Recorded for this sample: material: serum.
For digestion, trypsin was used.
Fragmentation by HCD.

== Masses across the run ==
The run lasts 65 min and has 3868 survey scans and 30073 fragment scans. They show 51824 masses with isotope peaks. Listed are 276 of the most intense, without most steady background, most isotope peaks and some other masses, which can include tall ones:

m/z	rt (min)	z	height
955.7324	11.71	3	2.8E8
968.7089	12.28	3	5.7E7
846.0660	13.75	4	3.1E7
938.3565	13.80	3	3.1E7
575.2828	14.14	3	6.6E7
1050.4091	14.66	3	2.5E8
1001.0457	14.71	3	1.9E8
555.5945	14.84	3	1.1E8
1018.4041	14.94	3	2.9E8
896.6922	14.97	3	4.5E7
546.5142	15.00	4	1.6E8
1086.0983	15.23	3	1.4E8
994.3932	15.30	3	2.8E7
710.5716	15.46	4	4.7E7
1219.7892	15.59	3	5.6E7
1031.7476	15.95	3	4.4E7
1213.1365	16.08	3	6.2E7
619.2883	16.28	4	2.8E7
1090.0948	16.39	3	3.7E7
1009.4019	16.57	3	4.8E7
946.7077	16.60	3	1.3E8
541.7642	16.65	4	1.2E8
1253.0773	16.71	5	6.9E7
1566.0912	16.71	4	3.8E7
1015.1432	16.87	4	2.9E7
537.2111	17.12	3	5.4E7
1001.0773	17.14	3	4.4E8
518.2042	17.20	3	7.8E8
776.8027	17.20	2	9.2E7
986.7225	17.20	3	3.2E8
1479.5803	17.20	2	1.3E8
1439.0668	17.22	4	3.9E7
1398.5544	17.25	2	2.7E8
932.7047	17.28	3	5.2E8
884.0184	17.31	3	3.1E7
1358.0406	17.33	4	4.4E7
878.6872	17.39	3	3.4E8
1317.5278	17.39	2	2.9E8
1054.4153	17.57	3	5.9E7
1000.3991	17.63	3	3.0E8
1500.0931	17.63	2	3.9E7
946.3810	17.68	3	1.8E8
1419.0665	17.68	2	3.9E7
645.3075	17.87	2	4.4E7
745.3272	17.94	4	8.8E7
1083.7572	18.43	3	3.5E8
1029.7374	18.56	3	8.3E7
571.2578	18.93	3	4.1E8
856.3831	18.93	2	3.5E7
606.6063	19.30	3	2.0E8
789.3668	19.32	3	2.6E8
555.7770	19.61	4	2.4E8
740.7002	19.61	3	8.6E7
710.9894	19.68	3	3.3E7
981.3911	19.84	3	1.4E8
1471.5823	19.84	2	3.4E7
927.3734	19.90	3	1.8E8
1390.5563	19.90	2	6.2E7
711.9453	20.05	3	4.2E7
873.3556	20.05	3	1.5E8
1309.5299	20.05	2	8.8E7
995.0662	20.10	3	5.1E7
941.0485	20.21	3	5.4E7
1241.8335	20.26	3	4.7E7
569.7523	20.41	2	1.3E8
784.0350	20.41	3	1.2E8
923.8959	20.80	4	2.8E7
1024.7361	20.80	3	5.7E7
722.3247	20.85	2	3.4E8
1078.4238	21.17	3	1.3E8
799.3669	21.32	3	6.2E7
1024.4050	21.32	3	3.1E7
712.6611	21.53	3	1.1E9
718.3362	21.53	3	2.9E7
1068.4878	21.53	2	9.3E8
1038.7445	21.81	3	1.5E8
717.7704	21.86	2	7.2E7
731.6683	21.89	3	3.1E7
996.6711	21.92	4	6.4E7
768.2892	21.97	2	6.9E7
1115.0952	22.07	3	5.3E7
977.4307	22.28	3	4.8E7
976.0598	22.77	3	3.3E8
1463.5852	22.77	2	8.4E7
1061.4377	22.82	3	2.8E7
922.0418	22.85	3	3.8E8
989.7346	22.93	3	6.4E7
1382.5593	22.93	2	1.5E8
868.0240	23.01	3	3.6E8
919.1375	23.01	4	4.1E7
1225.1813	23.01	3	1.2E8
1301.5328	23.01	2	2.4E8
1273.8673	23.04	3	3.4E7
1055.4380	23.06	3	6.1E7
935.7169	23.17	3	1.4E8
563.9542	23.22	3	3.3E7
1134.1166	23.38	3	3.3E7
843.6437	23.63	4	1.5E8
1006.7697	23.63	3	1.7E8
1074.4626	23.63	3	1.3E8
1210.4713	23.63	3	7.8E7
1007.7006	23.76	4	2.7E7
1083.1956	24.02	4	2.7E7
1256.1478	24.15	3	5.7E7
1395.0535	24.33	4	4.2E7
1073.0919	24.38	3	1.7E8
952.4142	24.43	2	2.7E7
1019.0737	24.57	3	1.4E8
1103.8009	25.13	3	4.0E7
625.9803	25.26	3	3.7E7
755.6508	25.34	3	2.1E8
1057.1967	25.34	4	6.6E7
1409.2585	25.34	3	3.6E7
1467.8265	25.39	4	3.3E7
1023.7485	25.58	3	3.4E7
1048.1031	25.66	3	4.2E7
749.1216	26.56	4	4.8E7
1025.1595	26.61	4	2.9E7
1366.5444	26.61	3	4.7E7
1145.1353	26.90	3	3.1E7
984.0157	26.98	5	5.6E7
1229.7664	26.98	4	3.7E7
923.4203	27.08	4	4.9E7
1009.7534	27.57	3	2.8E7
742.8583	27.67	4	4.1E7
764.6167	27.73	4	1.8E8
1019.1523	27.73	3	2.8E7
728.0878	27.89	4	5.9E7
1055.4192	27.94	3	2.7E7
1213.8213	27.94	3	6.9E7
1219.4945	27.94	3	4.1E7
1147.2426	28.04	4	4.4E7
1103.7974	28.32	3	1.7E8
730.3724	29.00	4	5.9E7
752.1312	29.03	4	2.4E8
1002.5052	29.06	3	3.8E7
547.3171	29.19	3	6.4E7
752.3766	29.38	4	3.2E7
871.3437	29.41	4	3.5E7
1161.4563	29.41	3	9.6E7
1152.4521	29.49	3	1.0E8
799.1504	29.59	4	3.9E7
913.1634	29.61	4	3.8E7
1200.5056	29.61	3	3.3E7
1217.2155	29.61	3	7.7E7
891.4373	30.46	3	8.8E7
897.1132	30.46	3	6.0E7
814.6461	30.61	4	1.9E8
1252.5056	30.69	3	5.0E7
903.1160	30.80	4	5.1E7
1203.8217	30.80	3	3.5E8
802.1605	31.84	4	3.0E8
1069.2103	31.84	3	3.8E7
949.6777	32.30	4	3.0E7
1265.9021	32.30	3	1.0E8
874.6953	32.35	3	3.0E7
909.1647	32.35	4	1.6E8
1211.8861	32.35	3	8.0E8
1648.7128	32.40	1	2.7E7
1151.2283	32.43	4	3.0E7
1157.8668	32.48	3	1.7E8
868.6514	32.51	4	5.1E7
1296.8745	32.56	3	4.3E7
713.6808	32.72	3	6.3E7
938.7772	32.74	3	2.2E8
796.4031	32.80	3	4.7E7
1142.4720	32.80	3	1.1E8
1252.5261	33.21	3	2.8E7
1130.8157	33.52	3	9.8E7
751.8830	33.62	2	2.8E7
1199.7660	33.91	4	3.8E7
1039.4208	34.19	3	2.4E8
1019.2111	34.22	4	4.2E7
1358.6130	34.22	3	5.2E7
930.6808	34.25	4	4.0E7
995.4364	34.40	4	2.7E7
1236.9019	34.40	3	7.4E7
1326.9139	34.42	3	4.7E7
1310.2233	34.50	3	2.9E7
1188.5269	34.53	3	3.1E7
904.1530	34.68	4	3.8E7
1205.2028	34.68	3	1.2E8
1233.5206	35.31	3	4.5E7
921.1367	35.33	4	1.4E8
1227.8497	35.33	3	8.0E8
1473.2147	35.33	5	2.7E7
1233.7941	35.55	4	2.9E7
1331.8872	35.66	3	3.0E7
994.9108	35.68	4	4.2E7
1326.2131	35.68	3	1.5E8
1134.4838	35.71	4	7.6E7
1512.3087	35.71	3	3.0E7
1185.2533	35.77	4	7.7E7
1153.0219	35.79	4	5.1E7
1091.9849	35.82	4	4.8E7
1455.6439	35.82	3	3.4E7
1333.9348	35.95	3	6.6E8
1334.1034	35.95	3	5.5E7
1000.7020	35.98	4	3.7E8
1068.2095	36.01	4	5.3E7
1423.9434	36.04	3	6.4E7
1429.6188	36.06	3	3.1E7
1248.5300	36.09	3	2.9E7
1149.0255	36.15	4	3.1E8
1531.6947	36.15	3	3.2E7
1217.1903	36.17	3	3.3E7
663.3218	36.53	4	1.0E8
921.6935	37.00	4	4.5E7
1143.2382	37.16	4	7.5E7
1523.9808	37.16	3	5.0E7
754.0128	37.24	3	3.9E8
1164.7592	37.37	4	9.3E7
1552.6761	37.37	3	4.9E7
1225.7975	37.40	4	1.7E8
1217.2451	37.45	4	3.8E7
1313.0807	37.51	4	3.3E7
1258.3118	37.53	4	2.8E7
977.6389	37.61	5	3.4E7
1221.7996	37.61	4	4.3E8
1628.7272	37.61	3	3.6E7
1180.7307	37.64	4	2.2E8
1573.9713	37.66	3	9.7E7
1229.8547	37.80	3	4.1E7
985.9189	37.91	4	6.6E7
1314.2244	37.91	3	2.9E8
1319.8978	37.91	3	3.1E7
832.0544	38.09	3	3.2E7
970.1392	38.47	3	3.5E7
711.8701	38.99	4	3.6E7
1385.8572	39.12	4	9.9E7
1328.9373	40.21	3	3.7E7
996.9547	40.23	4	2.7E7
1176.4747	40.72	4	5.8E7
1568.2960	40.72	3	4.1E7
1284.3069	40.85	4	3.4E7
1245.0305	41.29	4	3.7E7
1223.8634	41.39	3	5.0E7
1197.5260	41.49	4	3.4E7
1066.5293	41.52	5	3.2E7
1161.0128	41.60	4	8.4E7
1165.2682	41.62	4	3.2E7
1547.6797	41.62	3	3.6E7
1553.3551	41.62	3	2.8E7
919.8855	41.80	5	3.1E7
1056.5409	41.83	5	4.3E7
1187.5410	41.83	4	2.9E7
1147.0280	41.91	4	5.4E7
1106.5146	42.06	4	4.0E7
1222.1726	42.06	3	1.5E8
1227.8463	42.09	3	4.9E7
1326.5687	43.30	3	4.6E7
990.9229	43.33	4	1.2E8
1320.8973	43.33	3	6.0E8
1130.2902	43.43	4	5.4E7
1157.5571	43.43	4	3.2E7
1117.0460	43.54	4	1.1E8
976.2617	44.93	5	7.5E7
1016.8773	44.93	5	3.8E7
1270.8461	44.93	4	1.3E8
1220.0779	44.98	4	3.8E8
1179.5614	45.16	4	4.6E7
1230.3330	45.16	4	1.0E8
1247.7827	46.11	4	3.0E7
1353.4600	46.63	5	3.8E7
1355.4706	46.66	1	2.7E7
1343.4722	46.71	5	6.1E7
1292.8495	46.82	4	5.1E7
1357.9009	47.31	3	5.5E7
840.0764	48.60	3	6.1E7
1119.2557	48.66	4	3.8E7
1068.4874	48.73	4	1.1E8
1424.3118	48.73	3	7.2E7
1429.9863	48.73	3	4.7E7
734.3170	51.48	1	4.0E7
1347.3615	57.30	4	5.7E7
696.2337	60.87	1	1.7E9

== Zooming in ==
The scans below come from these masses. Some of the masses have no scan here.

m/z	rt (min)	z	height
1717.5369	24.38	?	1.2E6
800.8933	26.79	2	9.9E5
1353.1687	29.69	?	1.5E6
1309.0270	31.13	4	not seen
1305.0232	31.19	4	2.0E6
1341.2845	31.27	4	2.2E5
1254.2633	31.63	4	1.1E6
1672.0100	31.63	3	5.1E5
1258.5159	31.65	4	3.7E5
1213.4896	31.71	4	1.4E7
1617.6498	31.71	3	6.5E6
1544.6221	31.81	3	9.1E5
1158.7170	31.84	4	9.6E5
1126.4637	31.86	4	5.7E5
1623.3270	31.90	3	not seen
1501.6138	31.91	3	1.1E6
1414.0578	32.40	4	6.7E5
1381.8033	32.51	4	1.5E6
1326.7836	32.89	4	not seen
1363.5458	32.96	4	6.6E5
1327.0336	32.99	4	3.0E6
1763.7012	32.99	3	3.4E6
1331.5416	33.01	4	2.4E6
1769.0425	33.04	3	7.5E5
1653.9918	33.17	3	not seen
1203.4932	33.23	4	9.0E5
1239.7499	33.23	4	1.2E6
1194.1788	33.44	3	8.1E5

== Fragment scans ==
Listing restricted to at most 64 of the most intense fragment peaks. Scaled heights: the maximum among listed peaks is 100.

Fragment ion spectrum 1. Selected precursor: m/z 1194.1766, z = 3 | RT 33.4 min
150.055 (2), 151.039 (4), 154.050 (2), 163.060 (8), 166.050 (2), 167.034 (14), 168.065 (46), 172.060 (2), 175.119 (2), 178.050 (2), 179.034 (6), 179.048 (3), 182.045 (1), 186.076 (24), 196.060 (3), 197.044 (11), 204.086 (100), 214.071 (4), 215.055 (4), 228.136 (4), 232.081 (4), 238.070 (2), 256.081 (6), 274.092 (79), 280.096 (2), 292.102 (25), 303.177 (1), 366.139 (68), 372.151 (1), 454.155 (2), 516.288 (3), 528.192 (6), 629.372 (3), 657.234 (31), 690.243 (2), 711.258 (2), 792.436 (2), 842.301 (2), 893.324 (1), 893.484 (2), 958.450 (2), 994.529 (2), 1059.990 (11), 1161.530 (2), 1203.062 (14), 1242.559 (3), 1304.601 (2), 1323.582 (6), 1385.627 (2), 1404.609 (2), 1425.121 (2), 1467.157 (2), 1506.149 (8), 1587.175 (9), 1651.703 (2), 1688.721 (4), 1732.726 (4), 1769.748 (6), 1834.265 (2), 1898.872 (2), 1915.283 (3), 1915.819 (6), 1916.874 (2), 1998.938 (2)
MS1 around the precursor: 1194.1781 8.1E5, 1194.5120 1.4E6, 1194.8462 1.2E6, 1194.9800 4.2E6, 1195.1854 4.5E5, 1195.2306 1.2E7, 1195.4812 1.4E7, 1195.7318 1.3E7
Peak identities: 175.119: y1+ +R | 303.177: y2+ +Q | 516.288: y4+ +NV | 629.372: y5+ +L | 792.436: y6+ +Y | 893.484: y7+ +T | 994.529: y8+ +T | 372.151: b3+ +QDQ | 168.065: oxonium HexNAc-2H2O | 186.076: oxonium HexNAc-H2O | 204.086: oxonium HexNAc | 366.139: oxonium HexHexNAc | 528.192: oxonium Hex2HexNAc | 958.450: Y0++ | 1059.990: Y1++ | 1161.530: Y2++ | 1242.559: Y3++ | 1323.582: Y4++ | 1404.609: Y5++ | 228.136: LN internal
Best candidate: QDQC(+57.02)IYNTTYLNVQR with an N-glycan of about 1664 Da, composition not settled, taking the precursor as the M+1 isotope peak (90%)

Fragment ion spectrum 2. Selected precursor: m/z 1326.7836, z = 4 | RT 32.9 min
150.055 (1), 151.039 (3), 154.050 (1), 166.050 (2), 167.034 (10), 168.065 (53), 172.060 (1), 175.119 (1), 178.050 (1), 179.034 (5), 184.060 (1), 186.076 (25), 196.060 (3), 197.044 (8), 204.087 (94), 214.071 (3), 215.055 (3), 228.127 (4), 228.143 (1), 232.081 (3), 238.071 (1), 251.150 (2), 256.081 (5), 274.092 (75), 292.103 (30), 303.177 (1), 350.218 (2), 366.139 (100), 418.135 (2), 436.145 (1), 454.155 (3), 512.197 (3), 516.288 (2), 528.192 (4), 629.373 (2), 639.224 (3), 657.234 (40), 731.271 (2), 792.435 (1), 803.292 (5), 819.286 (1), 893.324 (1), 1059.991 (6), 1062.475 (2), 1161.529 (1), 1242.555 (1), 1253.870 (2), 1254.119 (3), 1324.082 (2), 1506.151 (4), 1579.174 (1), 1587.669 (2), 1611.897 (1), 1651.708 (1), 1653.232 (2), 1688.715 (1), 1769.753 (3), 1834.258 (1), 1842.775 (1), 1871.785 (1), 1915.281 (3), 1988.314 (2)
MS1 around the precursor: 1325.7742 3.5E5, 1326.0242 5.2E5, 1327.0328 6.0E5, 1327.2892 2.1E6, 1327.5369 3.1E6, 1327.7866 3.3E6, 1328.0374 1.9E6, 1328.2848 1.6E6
Peak identities: 175.119: y1+ +R | 303.177: y2+ +Q | 516.288: y4+ +NV | 629.373: y5+ +L | 792.435: y6+ +Y | 168.065: oxonium HexNAc-2H2O | 186.076: oxonium HexNAc-H2O | 204.087: oxonium HexNAc | 274.092: oxonium NeuAc-H2O | 292.103: oxonium NeuAc | 366.139: oxonium HexHexNAc | 528.192: oxonium Hex2HexNAc | 657.234: oxonium HexHexNAcNeuAc | 1059.991: Y1++ | 1161.529: Y2++ | 1242.555: Y3++
Best candidate: QDQC(+57.02)IYNTTYLNVQR plus an N-glycan near 3388 Da; its composition is open (90%)

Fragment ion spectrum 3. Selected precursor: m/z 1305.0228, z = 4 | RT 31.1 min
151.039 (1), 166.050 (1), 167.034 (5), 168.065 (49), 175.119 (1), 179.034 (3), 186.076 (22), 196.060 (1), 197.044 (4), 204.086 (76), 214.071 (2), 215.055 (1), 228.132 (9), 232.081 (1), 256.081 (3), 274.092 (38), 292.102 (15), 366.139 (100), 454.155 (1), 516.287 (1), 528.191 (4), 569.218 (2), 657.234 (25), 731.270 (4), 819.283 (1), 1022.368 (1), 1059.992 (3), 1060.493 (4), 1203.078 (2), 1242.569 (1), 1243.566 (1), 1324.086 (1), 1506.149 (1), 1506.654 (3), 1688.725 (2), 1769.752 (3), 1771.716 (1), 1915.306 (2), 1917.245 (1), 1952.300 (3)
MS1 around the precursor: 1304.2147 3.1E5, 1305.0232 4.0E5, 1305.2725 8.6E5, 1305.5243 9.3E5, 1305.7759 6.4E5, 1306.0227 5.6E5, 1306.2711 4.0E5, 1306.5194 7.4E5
Peak identities: none made
Best candidate: no peptide assigned

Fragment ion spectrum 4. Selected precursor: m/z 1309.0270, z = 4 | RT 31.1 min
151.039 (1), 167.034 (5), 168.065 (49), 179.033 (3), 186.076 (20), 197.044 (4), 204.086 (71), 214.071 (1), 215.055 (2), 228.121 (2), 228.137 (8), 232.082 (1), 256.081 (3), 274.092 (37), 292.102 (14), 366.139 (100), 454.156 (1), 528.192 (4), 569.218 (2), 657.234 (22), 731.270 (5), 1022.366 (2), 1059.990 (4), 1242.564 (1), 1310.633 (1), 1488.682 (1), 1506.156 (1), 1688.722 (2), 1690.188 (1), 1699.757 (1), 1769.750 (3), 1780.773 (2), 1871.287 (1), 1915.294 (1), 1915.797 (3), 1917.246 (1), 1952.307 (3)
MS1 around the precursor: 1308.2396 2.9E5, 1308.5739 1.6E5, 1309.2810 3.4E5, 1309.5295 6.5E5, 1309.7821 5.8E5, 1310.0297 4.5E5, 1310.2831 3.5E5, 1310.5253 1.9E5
Peak identities: none made
Best candidate: unknown

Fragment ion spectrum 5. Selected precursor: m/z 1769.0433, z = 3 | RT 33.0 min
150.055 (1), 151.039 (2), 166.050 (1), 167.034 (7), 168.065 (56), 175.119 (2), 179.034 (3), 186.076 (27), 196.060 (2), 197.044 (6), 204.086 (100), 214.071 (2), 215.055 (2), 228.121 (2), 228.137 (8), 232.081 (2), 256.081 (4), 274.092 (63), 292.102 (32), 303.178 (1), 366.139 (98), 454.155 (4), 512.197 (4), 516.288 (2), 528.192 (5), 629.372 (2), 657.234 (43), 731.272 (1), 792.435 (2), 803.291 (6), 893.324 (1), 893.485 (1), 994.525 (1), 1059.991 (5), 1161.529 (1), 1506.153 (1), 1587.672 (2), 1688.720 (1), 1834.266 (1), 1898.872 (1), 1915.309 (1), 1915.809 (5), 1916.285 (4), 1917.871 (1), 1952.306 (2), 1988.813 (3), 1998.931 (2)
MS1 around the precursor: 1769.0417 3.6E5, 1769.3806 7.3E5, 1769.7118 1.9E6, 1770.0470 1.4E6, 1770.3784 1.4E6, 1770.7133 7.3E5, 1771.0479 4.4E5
Peak identities: 175.119: y1+ +R | 303.178: y2+ +Q | 516.288: y4+ +NV | 629.372: y5+ +L | 792.435: y6+ +Y | 893.485: y7+ +T | 994.525: y8+ +T | 168.065: oxonium HexNAc-2H2O | 186.076: oxonium HexNAc-H2O | 204.086: oxonium HexNAc | 274.092: oxonium NeuAc-H2O | 292.102: oxonium NeuAc | 366.139: oxonium HexHexNAc | 512.197: oxonium HexHexNAcFuc | 528.192: oxonium Hex2HexNAc | 657.234: oxonium HexHexNAcNeuAc | 1059.991: Y1++ | 1161.529: Y2++
Best candidate: QDQC(+57.02)IYNTTYLNVQR carrying about 3389 Da of N-glycan of unsettled composition (90%)

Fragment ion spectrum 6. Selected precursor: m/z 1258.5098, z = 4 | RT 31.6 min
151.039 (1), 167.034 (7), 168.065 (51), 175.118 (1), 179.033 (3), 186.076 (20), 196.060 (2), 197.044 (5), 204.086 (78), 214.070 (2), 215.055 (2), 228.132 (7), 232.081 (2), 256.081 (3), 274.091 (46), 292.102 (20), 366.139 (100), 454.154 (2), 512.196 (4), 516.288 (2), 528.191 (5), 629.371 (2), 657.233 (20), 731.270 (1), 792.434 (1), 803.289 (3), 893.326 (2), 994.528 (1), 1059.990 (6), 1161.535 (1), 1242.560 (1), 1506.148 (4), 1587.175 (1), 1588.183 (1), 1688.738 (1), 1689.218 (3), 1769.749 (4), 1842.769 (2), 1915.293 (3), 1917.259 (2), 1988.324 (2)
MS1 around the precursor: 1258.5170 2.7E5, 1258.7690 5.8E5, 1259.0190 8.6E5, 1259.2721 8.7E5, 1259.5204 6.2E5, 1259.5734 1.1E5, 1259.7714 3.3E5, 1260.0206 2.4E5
Peak identities: 175.118: y1+ +R | 516.288: y4+ +NVQ | 629.371: y5+ +L | 792.434: y6+ +Y | 994.528: y8+ +TT | 168.065: oxonium HexNAc-2H2O | 186.076: oxonium HexNAc-H2O | 204.086: oxonium HexNAc | 274.091: oxonium NeuAc-H2O | 292.102: oxonium NeuAc | 366.139: oxonium HexHexNAc | 512.196: oxonium HexHexNAcFuc | 528.191: oxonium Hex2HexNAc | 657.233: oxonium HexHexNAcNeuAc | 1059.990: Y1++ | 1161.535: Y2++ | 1242.560: Y3++ | 228.132: LN internal
Best candidate: QDQC(+57.02)IYN(+3114.10)TTYLNVQR picked at isotope +1 (90%)

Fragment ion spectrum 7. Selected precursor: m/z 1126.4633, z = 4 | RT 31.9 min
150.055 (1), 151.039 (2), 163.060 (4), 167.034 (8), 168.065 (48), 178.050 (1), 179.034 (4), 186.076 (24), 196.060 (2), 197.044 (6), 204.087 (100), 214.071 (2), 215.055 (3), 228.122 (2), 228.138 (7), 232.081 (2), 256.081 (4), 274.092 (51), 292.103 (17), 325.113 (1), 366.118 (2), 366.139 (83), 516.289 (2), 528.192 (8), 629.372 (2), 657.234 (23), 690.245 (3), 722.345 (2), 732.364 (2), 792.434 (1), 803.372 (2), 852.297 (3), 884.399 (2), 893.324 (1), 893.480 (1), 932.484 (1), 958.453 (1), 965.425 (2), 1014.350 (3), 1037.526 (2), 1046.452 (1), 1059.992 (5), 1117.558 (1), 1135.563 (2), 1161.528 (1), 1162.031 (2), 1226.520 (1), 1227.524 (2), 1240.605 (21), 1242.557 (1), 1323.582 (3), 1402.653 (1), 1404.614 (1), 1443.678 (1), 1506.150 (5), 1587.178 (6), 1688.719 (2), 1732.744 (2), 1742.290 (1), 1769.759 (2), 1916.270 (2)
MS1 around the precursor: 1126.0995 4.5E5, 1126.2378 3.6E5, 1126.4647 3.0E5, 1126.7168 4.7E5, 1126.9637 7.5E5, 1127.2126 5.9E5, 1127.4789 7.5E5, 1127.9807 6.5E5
Peak identities: 516.289: y4+ | 629.372: y5+ +L | 792.434: y6+ +Y | 893.480: y7+ +T | 168.065: oxonium HexNAc-2H2O | 186.076: oxonium HexNAc-H2O | 204.087: oxonium HexNAc | 274.092: oxonium NeuAc-H2O | 292.103: oxonium NeuAc | 366.139: oxonium HexHexNAc | 528.192: oxonium Hex2HexNAc | 657.234: oxonium HexHexNAcNeuAc | 958.453: Y0++ | 1059.992: Y1++ | 1161.528: Y2++ | 1242.557: Y3++ | 1323.582: Y4++ | 1404.614: Y5++ | 1162.031: Y2++ M+1
Best candidate: QDQC(+57.02)IYNTTYLNVQR, glycosylated (about 2587 Da of glycan, composition uncertain) (90%)

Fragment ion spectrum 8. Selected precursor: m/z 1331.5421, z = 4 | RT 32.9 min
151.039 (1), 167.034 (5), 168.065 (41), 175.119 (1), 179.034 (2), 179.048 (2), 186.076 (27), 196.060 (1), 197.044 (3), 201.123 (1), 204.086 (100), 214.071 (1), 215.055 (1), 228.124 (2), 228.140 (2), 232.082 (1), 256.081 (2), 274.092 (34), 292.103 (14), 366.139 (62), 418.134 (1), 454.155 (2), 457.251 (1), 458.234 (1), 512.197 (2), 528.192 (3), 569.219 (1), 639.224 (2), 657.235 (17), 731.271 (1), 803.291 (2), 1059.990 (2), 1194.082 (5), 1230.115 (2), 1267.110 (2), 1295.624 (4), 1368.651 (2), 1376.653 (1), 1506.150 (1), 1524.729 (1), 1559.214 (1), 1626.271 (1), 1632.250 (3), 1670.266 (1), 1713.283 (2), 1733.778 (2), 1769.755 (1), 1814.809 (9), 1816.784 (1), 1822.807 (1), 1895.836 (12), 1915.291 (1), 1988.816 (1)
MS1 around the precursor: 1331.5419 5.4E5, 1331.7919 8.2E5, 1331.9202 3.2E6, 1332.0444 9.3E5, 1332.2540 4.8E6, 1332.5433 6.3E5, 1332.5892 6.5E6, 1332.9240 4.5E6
Peak identities: none made
Best candidate: none found

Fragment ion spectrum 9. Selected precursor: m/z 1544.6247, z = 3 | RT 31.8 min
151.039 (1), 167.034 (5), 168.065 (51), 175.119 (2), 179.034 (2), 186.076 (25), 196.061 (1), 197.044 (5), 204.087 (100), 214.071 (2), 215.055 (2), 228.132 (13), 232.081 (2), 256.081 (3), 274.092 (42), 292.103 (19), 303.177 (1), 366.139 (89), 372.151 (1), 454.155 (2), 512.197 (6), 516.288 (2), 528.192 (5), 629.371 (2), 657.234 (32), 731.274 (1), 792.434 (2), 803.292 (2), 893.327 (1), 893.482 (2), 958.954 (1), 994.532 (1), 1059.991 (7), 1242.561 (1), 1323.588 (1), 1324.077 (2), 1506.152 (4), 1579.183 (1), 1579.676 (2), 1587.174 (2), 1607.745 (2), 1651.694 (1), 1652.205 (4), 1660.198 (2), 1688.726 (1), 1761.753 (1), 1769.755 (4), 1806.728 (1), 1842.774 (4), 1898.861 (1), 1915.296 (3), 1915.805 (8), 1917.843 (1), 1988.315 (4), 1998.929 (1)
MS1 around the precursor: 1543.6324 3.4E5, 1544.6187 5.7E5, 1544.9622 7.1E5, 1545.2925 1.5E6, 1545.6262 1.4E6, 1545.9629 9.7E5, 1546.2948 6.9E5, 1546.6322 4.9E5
Peak identities: 175.119: y1+ +R | 303.177: y2+ +Q | 516.288: y4+ +NV | 629.371: y5+ +L | 792.434: y6+ +Y | 893.482: y7+ +T | 994.532: y8+ +T | 372.151: b3+ +QDQ | 168.065: oxonium HexNAc-2H2O | 186.076: oxonium HexNAc-H2O | 204.087: oxonium HexNAc | 274.092: oxonium NeuAc-H2O | 292.103: oxonium NeuAc | 366.139: oxonium HexHexNAc | 512.197: oxonium HexHexNAcFuc | 528.192: oxonium Hex2HexNAc | 657.234: oxonium HexHexNAcNeuAc | 1059.991: Y1++ | 1242.561: Y3++ | 1323.588: Y4++ | 228.132: LN internal
Best candidate: QDQC(+57.02)IYN(+2715.96)TTYLNVQR (90%)

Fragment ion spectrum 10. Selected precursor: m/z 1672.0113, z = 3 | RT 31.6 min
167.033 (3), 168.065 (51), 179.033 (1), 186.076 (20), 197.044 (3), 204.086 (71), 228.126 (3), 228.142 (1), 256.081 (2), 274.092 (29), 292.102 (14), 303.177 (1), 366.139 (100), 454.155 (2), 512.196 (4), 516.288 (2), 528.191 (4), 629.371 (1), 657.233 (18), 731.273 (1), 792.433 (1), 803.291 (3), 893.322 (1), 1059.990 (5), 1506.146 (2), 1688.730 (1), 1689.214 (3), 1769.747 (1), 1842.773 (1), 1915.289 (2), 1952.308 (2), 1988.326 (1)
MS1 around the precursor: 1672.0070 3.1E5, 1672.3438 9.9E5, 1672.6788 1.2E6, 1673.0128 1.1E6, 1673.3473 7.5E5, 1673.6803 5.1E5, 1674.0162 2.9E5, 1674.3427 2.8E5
Peak identities: none made
Best candidate: no reliable match

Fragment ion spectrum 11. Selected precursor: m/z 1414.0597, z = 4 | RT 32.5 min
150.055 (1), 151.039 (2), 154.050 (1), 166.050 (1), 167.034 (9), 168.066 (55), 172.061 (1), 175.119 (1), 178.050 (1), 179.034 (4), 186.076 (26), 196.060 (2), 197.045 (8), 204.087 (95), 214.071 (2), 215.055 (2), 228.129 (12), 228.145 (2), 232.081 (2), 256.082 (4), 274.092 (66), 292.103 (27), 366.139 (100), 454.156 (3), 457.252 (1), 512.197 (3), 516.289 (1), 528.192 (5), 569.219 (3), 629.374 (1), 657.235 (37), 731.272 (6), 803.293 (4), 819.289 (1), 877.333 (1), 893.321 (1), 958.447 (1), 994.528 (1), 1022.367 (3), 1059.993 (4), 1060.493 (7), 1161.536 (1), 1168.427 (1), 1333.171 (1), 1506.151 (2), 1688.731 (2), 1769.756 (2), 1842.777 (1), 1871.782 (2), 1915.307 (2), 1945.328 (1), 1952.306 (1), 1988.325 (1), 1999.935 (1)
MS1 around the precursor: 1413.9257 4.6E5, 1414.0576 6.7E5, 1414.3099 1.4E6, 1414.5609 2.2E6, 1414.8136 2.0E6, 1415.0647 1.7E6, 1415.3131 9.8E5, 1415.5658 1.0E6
Peak identities: 175.119: y1+ +R | 516.289: y4+ +NVQ | 629.374: y5+ +L | 994.528: y8+ +TTY | 168.066: oxonium HexNAc-2H2O | 186.076: oxonium HexNAc-H2O | 204.087: oxonium HexNAc | 274.092: oxonium NeuAc-H2O | 292.103: oxonium NeuAc | 366.139: oxonium HexHexNAc | 512.197: oxonium HexHexNAcFuc | 528.192: oxonium Hex2HexNAc | 657.235: oxonium HexHexNAcNeuAc | 958.447: Y0++ | 1059.993: Y1++ | 1161.536: Y2++ | 1060.493: Y1++ M+1
Best candidate: QDQC(+57.02)IYNTTYLNVQR plus an N-glycan near 3737 Da; its composition is open (90%)

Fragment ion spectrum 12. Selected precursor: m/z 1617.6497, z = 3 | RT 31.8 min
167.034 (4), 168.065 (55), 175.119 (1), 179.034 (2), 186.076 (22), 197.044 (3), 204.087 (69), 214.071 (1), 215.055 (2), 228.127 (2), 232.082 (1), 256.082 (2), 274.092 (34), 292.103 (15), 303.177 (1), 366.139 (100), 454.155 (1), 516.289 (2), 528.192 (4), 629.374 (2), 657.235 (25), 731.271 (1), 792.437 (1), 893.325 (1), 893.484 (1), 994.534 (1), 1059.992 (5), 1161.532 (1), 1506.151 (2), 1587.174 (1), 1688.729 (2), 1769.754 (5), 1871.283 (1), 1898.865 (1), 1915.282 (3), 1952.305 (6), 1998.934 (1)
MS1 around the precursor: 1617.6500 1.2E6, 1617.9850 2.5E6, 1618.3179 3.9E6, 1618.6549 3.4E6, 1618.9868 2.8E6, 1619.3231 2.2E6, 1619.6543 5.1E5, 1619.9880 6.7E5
Peak identities: 175.119: y1+ +R | 303.177: y2+ +Q | 516.289: y4+ +NV | 629.374: y5+ +L | 792.437: y6+ +Y | 893.484: y7+ +T | 994.534: y8+ +T | 168.065: oxonium HexNAc-2H2O | 186.076: oxonium HexNAc-H2O | 204.087: oxonium HexNAc | 274.092: oxonium NeuAc-H2O | 292.103: oxonium NeuAc | 366.139: oxonium HexHexNAc | 528.192: oxonium Hex2HexNAc | 657.235: oxonium HexHexNAcNeuAc | 1059.992: Y1++ | 1161.532: Y2++
Best candidate: QDQC(+57.02)IYN(+2935.04)TTYLNVQR (90%)

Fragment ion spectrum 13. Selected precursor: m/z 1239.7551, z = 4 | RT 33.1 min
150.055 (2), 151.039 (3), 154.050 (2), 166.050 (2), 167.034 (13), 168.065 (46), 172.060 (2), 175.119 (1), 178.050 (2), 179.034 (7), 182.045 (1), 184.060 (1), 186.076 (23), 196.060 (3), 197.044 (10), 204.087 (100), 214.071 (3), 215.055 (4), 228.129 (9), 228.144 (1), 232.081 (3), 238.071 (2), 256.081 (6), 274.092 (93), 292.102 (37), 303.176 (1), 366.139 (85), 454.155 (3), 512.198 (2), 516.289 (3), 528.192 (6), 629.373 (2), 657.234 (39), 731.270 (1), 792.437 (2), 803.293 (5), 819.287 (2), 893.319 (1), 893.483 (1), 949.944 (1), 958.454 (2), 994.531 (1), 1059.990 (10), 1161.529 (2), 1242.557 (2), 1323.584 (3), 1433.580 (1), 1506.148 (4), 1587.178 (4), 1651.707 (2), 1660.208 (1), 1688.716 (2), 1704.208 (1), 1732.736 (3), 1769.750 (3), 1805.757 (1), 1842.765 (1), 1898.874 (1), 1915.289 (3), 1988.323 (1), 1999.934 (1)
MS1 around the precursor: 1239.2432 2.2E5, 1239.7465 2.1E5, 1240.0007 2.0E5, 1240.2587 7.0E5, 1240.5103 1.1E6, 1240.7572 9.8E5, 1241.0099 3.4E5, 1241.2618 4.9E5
Peak identities: 175.119: y1+ +R | 303.176: y2+ +Q | 516.289: y4+ +NV | 629.373: y5+ +L | 792.437: y6+ +Y | 893.483: y7+ +T | 994.531: y8+ +T | 168.065: oxonium HexNAc-2H2O | 186.076: oxonium HexNAc-H2O | 204.087: oxonium HexNAc | 274.092: oxonium NeuAc-H2O | 292.102: oxonium NeuAc | 366.139: oxonium HexHexNAc | 512.198: oxonium HexHexNAcFuc | 528.192: oxonium Hex2HexNAc | 657.234: oxonium HexHexNAcNeuAc | 958.454: Y0++ | 1059.990: Y1++ | 1161.529: Y2++ | 1242.557: Y3++ | 1323.584: Y4++
Best candidate: QDQC(+57.02)IYN(+3040.07)TTYLNVQR (90%)

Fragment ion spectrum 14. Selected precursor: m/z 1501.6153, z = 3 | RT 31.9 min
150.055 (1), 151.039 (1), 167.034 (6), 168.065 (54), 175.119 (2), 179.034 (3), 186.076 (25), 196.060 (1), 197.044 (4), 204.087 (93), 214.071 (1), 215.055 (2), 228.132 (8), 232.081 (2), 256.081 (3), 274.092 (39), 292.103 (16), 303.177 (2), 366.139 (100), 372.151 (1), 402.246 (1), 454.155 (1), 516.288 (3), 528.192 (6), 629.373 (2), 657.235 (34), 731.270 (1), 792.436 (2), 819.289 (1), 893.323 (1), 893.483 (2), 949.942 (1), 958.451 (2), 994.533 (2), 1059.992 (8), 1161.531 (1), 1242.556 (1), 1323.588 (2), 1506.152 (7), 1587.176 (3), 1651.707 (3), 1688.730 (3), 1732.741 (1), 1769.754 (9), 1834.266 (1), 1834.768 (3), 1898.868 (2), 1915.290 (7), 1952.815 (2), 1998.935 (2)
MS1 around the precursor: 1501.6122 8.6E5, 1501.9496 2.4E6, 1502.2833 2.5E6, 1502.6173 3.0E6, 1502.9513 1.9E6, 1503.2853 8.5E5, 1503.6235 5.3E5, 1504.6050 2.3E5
Peak identities: 175.119: y1+ +R | 303.177: y2+ +Q | 402.246: y3+ +V | 516.288: y4+ +N | 629.373: y5+ +L | 792.436: y6+ +Y | 893.483: y7+ +T | 994.533: y8+ +T | 372.151: b3+ +QDQ | 168.065: oxonium HexNAc-2H2O | 186.076: oxonium HexNAc-H2O | 204.087: oxonium HexNAc | 274.092: oxonium NeuAc-H2O | 292.103: oxonium NeuAc | 366.139: oxonium HexHexNAc | 528.192: oxonium Hex2HexNAc | 657.235: oxonium HexHexNAcNeuAc | 958.451: Y0++ | 1059.992: Y1++ | 1161.531: Y2++ | 1242.556: Y3++ | 1323.588: Y4++ | 228.132: LN internal
Best candidate: QDQC(+57.02)IYNTTYLNVQR, glycosylated (about 2587 Da of glycan, composition uncertain) (90%)

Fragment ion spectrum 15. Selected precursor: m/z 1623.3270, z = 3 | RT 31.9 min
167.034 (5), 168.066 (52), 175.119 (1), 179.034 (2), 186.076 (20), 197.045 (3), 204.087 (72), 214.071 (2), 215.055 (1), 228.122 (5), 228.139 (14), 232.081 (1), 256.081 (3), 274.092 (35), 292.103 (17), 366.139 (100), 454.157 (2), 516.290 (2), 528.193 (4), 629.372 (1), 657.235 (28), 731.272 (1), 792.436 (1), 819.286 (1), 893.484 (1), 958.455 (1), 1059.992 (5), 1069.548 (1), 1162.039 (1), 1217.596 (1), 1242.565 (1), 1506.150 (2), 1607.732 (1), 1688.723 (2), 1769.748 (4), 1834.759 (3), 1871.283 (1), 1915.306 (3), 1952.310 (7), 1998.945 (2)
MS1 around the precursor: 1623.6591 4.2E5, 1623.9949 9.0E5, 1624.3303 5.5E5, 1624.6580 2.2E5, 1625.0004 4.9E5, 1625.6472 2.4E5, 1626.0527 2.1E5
Peak identities: 175.119: y1+ +R | 516.290: y4+ +NVQ | 629.372: y5+ +L | 792.436: y6+ +Y | 893.484: y7+ +T | 168.066: oxonium HexNAc-2H2O | 186.076: oxonium HexNAc-H2O | 204.087: oxonium HexNAc | 274.092: oxonium NeuAc-H2O | 292.103: oxonium NeuAc | 366.139: oxonium HexHexNAc | 528.193: oxonium Hex2HexNAc | 657.235: oxonium HexHexNAcNeuAc | 958.455: Y0++ | 1059.992: Y1++ | 1242.565: Y3++
Best candidate: QDQC(+57.02)IYNTTYLNVQR, glycosylated (about 2952 Da of glycan, composition uncertain) (90%)

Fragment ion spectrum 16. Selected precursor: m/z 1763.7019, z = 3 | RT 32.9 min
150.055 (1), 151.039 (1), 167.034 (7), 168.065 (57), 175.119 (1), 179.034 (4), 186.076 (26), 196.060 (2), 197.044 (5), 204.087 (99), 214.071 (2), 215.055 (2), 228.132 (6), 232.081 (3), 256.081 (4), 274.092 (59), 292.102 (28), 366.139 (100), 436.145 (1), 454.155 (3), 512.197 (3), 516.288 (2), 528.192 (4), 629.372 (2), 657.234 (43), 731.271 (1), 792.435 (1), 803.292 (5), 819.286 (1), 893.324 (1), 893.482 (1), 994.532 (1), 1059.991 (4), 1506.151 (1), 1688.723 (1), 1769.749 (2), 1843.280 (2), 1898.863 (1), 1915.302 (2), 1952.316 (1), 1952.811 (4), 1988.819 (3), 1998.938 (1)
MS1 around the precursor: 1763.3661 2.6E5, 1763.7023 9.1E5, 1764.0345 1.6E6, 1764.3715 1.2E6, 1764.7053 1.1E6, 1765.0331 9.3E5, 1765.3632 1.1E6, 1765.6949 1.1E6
Peak identities: none made
Best candidate: none found

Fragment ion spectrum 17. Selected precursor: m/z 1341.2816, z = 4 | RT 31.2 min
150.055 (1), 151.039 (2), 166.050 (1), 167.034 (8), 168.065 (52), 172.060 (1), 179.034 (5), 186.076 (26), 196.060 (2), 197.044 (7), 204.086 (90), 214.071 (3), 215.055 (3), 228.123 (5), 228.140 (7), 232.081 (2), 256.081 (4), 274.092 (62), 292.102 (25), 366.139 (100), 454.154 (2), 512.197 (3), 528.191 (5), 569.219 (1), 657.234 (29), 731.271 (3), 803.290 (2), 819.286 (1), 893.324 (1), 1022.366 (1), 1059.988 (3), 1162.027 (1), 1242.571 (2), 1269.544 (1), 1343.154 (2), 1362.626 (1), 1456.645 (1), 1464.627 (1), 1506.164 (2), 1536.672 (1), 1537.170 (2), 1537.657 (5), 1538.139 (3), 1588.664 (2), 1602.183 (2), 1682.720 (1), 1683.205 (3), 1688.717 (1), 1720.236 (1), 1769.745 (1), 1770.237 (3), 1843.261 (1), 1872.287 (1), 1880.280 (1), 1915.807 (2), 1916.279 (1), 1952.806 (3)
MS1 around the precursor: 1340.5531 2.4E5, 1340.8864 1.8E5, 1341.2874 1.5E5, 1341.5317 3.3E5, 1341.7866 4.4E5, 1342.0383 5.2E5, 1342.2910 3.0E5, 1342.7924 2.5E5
Peak identities: none made
Best candidate: unknown

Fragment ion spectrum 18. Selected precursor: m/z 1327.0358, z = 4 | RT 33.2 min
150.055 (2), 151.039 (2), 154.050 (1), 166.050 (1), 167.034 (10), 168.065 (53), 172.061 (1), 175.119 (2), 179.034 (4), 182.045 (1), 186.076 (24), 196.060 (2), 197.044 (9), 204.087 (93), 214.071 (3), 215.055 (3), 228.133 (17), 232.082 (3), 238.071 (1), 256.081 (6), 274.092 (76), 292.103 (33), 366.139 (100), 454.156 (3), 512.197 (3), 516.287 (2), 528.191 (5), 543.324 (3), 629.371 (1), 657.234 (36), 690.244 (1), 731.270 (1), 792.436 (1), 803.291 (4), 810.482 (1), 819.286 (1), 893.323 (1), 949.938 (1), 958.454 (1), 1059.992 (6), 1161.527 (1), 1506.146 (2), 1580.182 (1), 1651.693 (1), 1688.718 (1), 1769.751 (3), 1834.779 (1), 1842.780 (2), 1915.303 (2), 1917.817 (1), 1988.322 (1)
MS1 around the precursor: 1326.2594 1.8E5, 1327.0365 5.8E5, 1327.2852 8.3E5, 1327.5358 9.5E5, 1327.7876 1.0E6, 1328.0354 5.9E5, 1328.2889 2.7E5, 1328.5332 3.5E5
Peak identities: 175.119: y1+ +R | 516.287: y4+ +NVQ | 629.371: y5+ +L | 792.436: y6+ +Y | 168.065: oxonium HexNAc-2H2O | 186.076: oxonium HexNAc-H2O | 204.087: oxonium HexNAc | 274.092: oxonium NeuAc-H2O | 292.103: oxonium NeuAc | 366.139: oxonium HexHexNAc | 512.197: oxonium HexHexNAcFuc | 528.191: oxonium Hex2HexNAc | 657.234: oxonium HexHexNAcNeuAc | 958.454: Y0++ | 1059.992: Y1++ | 1161.527: Y2++ | 228.133: LN internal
Best candidate: QDQC(+57.02)IYNTTYLNVQR, glycosylated (about 3389 Da of glycan, composition uncertain) (90%)

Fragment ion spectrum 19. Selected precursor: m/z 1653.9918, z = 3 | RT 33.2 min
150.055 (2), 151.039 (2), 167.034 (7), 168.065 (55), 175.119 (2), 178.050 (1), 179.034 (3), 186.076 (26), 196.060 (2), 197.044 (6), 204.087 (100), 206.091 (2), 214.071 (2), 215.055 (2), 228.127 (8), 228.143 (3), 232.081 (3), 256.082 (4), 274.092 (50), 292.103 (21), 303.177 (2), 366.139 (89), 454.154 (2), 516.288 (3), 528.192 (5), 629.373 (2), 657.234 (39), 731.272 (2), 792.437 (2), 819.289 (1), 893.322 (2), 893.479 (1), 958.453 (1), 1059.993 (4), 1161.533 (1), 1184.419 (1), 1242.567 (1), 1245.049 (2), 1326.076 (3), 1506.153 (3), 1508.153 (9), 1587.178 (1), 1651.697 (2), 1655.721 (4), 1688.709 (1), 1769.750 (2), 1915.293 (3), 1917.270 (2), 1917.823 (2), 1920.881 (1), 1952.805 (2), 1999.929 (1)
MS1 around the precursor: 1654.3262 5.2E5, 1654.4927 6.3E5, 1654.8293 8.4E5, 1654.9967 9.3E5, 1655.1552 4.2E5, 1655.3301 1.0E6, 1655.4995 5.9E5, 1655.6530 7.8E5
Peak identities: 175.119: y1+ +R | 303.177: y2+ +Q | 516.288: y4+ +NV | 629.373: y5+ +L | 792.437: y6+ +Y | 893.479: y7+ +T | 168.065: oxonium HexNAc-2H2O | 186.076: oxonium HexNAc-H2O | 204.087: oxonium HexNAc | 366.139: oxonium HexHexNAc | 528.192: oxonium Hex2HexNAc | 958.453: Y0++ | 1059.993: Y1++ | 1161.533: Y2++ | 1242.567: Y3++
Best candidate: QDQC(+57.02)IYNTTYLNVQR carrying about 3042 Da of N-glycan of unsettled composition, taking the precursor as the M+2 isotope peak (90%)

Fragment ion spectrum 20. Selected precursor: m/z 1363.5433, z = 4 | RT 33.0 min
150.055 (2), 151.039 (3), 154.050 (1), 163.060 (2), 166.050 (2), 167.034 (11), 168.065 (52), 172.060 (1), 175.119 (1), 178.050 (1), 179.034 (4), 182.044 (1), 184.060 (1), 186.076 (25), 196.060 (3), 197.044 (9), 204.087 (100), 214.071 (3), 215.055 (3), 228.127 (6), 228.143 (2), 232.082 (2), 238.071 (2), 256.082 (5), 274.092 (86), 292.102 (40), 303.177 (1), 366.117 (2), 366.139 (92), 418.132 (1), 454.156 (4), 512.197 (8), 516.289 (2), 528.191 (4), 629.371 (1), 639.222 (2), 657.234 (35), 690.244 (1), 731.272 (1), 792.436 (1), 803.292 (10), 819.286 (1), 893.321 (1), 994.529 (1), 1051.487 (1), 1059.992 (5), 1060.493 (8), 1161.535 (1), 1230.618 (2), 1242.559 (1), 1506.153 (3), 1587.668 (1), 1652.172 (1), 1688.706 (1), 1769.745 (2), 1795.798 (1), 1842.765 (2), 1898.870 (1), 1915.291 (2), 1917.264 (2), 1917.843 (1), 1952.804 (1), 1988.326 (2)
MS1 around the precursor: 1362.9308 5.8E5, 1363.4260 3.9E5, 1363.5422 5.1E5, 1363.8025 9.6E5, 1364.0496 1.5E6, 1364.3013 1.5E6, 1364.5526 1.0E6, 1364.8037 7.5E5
Peak identities: 175.119: y1+ +R | 303.177: y2+ +Q | 516.289: y4+ +NV | 629.371: y5+ +L | 792.436: y6+ +Y | 994.529: y8+ +TT | 168.065: oxonium HexNAc-2H2O | 186.076: oxonium HexNAc-H2O | 204.087: oxonium HexNAc | 274.092: oxonium NeuAc-H2O | 292.102: oxonium NeuAc | 366.139: oxonium HexHexNAc | 512.197: oxonium HexHexNAcFuc | 528.191: oxonium Hex2HexNAc | 657.234: oxonium HexHexNAcNeuAc | 1059.992: Y1++ | 1161.535: Y2++ | 1242.559: Y3++ | 1060.493: Y1++ M+1
Best candidate: QDQC(+57.02)IYN(+3534.24)TTYLNVQR picked at isotope +1 (90%)

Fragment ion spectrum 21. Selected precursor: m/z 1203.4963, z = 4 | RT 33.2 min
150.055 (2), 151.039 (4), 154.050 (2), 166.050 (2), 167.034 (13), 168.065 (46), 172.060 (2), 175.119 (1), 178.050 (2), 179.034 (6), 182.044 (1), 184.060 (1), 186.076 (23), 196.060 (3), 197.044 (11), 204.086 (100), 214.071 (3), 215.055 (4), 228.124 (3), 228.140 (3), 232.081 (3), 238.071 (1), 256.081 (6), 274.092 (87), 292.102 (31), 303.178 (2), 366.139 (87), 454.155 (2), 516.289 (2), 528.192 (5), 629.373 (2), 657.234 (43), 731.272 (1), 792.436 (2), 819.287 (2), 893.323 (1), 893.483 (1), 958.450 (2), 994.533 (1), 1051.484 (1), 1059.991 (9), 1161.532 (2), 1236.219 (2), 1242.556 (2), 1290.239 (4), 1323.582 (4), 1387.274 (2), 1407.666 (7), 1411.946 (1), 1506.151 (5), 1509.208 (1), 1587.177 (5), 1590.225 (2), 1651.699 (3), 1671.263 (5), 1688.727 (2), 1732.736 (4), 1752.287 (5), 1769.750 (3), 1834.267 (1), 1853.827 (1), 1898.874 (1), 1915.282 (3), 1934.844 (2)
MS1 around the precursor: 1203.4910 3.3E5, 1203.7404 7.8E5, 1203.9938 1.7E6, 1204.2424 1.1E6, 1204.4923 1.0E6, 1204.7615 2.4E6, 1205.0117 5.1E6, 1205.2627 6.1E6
Peak identities: 175.119: y1+ +R | 303.178: y2+ +Q | 516.289: y4+ +NV | 629.373: y5+ +L | 792.436: y6+ +Y | 893.483: y7+ +T | 994.533: y8+ +T | 168.065: oxonium HexNAc-2H2O | 186.076: oxonium HexNAc-H2O | 204.086: oxonium HexNAc | 274.092: oxonium NeuAc-H2O | 292.102: oxonium NeuAc | 366.139: oxonium HexHexNAc | 528.192: oxonium Hex2HexNAc | 657.234: oxonium HexHexNAcNeuAc | 958.450: Y0++ | 1059.991: Y1++ | 1161.532: Y2++ | 1242.556: Y3++ | 1323.582: Y4++
Best candidate: QDQC(+57.02)IYNTTYLNVQR, glycosylated (about 2895 Da of glycan, composition uncertain) (90%)

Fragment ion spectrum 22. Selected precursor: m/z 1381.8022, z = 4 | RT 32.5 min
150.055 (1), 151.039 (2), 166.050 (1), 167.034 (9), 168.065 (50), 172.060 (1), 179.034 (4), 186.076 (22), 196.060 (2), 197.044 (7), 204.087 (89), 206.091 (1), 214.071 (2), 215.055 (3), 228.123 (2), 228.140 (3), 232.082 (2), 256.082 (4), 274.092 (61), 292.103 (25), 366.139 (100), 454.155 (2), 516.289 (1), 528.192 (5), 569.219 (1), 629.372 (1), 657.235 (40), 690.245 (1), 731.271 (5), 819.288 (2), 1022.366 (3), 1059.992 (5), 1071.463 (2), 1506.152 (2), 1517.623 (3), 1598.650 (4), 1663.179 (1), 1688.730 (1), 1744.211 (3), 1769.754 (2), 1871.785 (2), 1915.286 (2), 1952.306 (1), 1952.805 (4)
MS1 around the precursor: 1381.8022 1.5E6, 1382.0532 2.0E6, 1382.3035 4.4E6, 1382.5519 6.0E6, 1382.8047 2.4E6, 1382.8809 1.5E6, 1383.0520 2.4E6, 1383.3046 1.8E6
Peak identities: none made
Best candidate: no reliable match

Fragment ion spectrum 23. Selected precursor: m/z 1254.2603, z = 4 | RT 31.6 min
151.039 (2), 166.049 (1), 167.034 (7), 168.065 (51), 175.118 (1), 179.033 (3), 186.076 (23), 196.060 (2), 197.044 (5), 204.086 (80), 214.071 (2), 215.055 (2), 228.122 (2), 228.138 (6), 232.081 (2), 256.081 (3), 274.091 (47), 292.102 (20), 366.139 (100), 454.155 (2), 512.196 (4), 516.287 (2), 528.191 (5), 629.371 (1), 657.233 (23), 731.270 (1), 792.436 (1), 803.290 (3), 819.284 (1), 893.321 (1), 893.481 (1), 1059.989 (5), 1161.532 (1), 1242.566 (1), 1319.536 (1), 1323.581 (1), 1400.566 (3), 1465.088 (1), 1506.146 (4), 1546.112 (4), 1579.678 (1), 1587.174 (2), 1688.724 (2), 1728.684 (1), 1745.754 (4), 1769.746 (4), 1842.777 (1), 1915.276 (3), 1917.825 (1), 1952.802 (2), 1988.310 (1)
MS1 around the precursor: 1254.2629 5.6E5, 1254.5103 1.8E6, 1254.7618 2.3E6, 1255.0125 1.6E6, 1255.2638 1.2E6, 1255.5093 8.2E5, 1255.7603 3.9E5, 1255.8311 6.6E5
Peak identities: 175.118: y1+ +R | 516.287: y4+ +NVQ | 629.371: y5+ +L | 792.436: y6+ +Y | 893.481: y7+ +T | 168.065: oxonium HexNAc-2H2O | 186.076: oxonium HexNAc-H2O | 204.086: oxonium HexNAc | 274.091: oxonium NeuAc-H2O | 292.102: oxonium NeuAc | 366.139: oxonium HexHexNAc | 512.196: oxonium HexHexNAcFuc | 528.191: oxonium Hex2HexNAc | 657.233: oxonium HexHexNAcNeuAc | 1059.989: Y1++ | 1161.532: Y2++ | 1323.581: Y4++
Best candidate: QDQC(+57.02)IYNTTYLNVQR carrying about 3098 Da of N-glycan of unsettled composition (90%)

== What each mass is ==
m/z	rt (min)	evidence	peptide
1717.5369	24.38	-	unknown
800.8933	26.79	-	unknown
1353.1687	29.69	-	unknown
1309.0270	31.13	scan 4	unknown
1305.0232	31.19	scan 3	unknown
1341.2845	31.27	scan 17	unknown
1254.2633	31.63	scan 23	QDQC(+57.02)IYNTTYLNVQR plus an N-glycan near 3098 Da; its composition is open
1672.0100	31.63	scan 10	unknown
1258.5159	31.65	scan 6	QDQC(+57.02)IYN(+3114.10)TTYLNVQR picked at isotope +1
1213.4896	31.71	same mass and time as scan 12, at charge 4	QDQC(+57.02)IYN(+2935.04)TTYLNVQR
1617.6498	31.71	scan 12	QDQC(+57.02)IYN(+2935.04)TTYLNVQR
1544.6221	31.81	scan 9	QDQC(+57.02)IYN(+2715.96)TTYLNVQR
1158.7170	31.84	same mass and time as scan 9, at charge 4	QDQC(+57.02)IYN(+2715.96)TTYLNVQR
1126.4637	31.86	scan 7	QDQC(+57.02)IYNTTYLNVQR with an N-glycan of about 2587 Da, composition not settled
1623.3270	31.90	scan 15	QDQC(+57.02)IYNTTYLNVQR, glycosylated (about 2952 Da of glycan, composition uncertain)
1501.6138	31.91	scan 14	QDQC(+57.02)IYNTTYLNVQR plus an N-glycan near 2587 Da; its composition is open
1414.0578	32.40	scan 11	QDQC(+57.02)IYNTTYLNVQR, glycosylated (about 3737 Da of glycan, composition uncertain)
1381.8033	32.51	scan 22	unknown
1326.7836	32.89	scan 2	QDQC(+57.02)IYNTTYLNVQR, glycosylated (about 3388 Da of glycan, composition uncertain)
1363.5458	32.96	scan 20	QDQC(+57.02)IYN(+3534.24)TTYLNVQR picked at isotope +1
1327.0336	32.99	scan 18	QDQC(+57.02)IYNTTYLNVQR with an N-glycan of about 3389 Da, composition not settled
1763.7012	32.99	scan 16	unknown
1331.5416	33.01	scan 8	unknown
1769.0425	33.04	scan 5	QDQC(+57.02)IYNTTYLNVQR plus an N-glycan near 3389 Da; its composition is open
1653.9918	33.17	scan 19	QDQC(+57.02)IYNTTYLNVQR carrying about 3042 Da of N-glycan of unsettled composition, taking the precursor as the M+2 isotope peak
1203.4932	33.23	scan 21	QDQC(+57.02)IYNTTYLNVQR carrying about 2895 Da of N-glycan of unsettled composition
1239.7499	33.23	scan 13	QDQC(+57.02)IYN(+3040.07)TTYLNVQR
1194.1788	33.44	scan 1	QDQC(+57.02)IYNTTYLNVQR carrying about 1664 Da of N-glycan of unsettled composition, taking the precursor as the M+1 isotope peak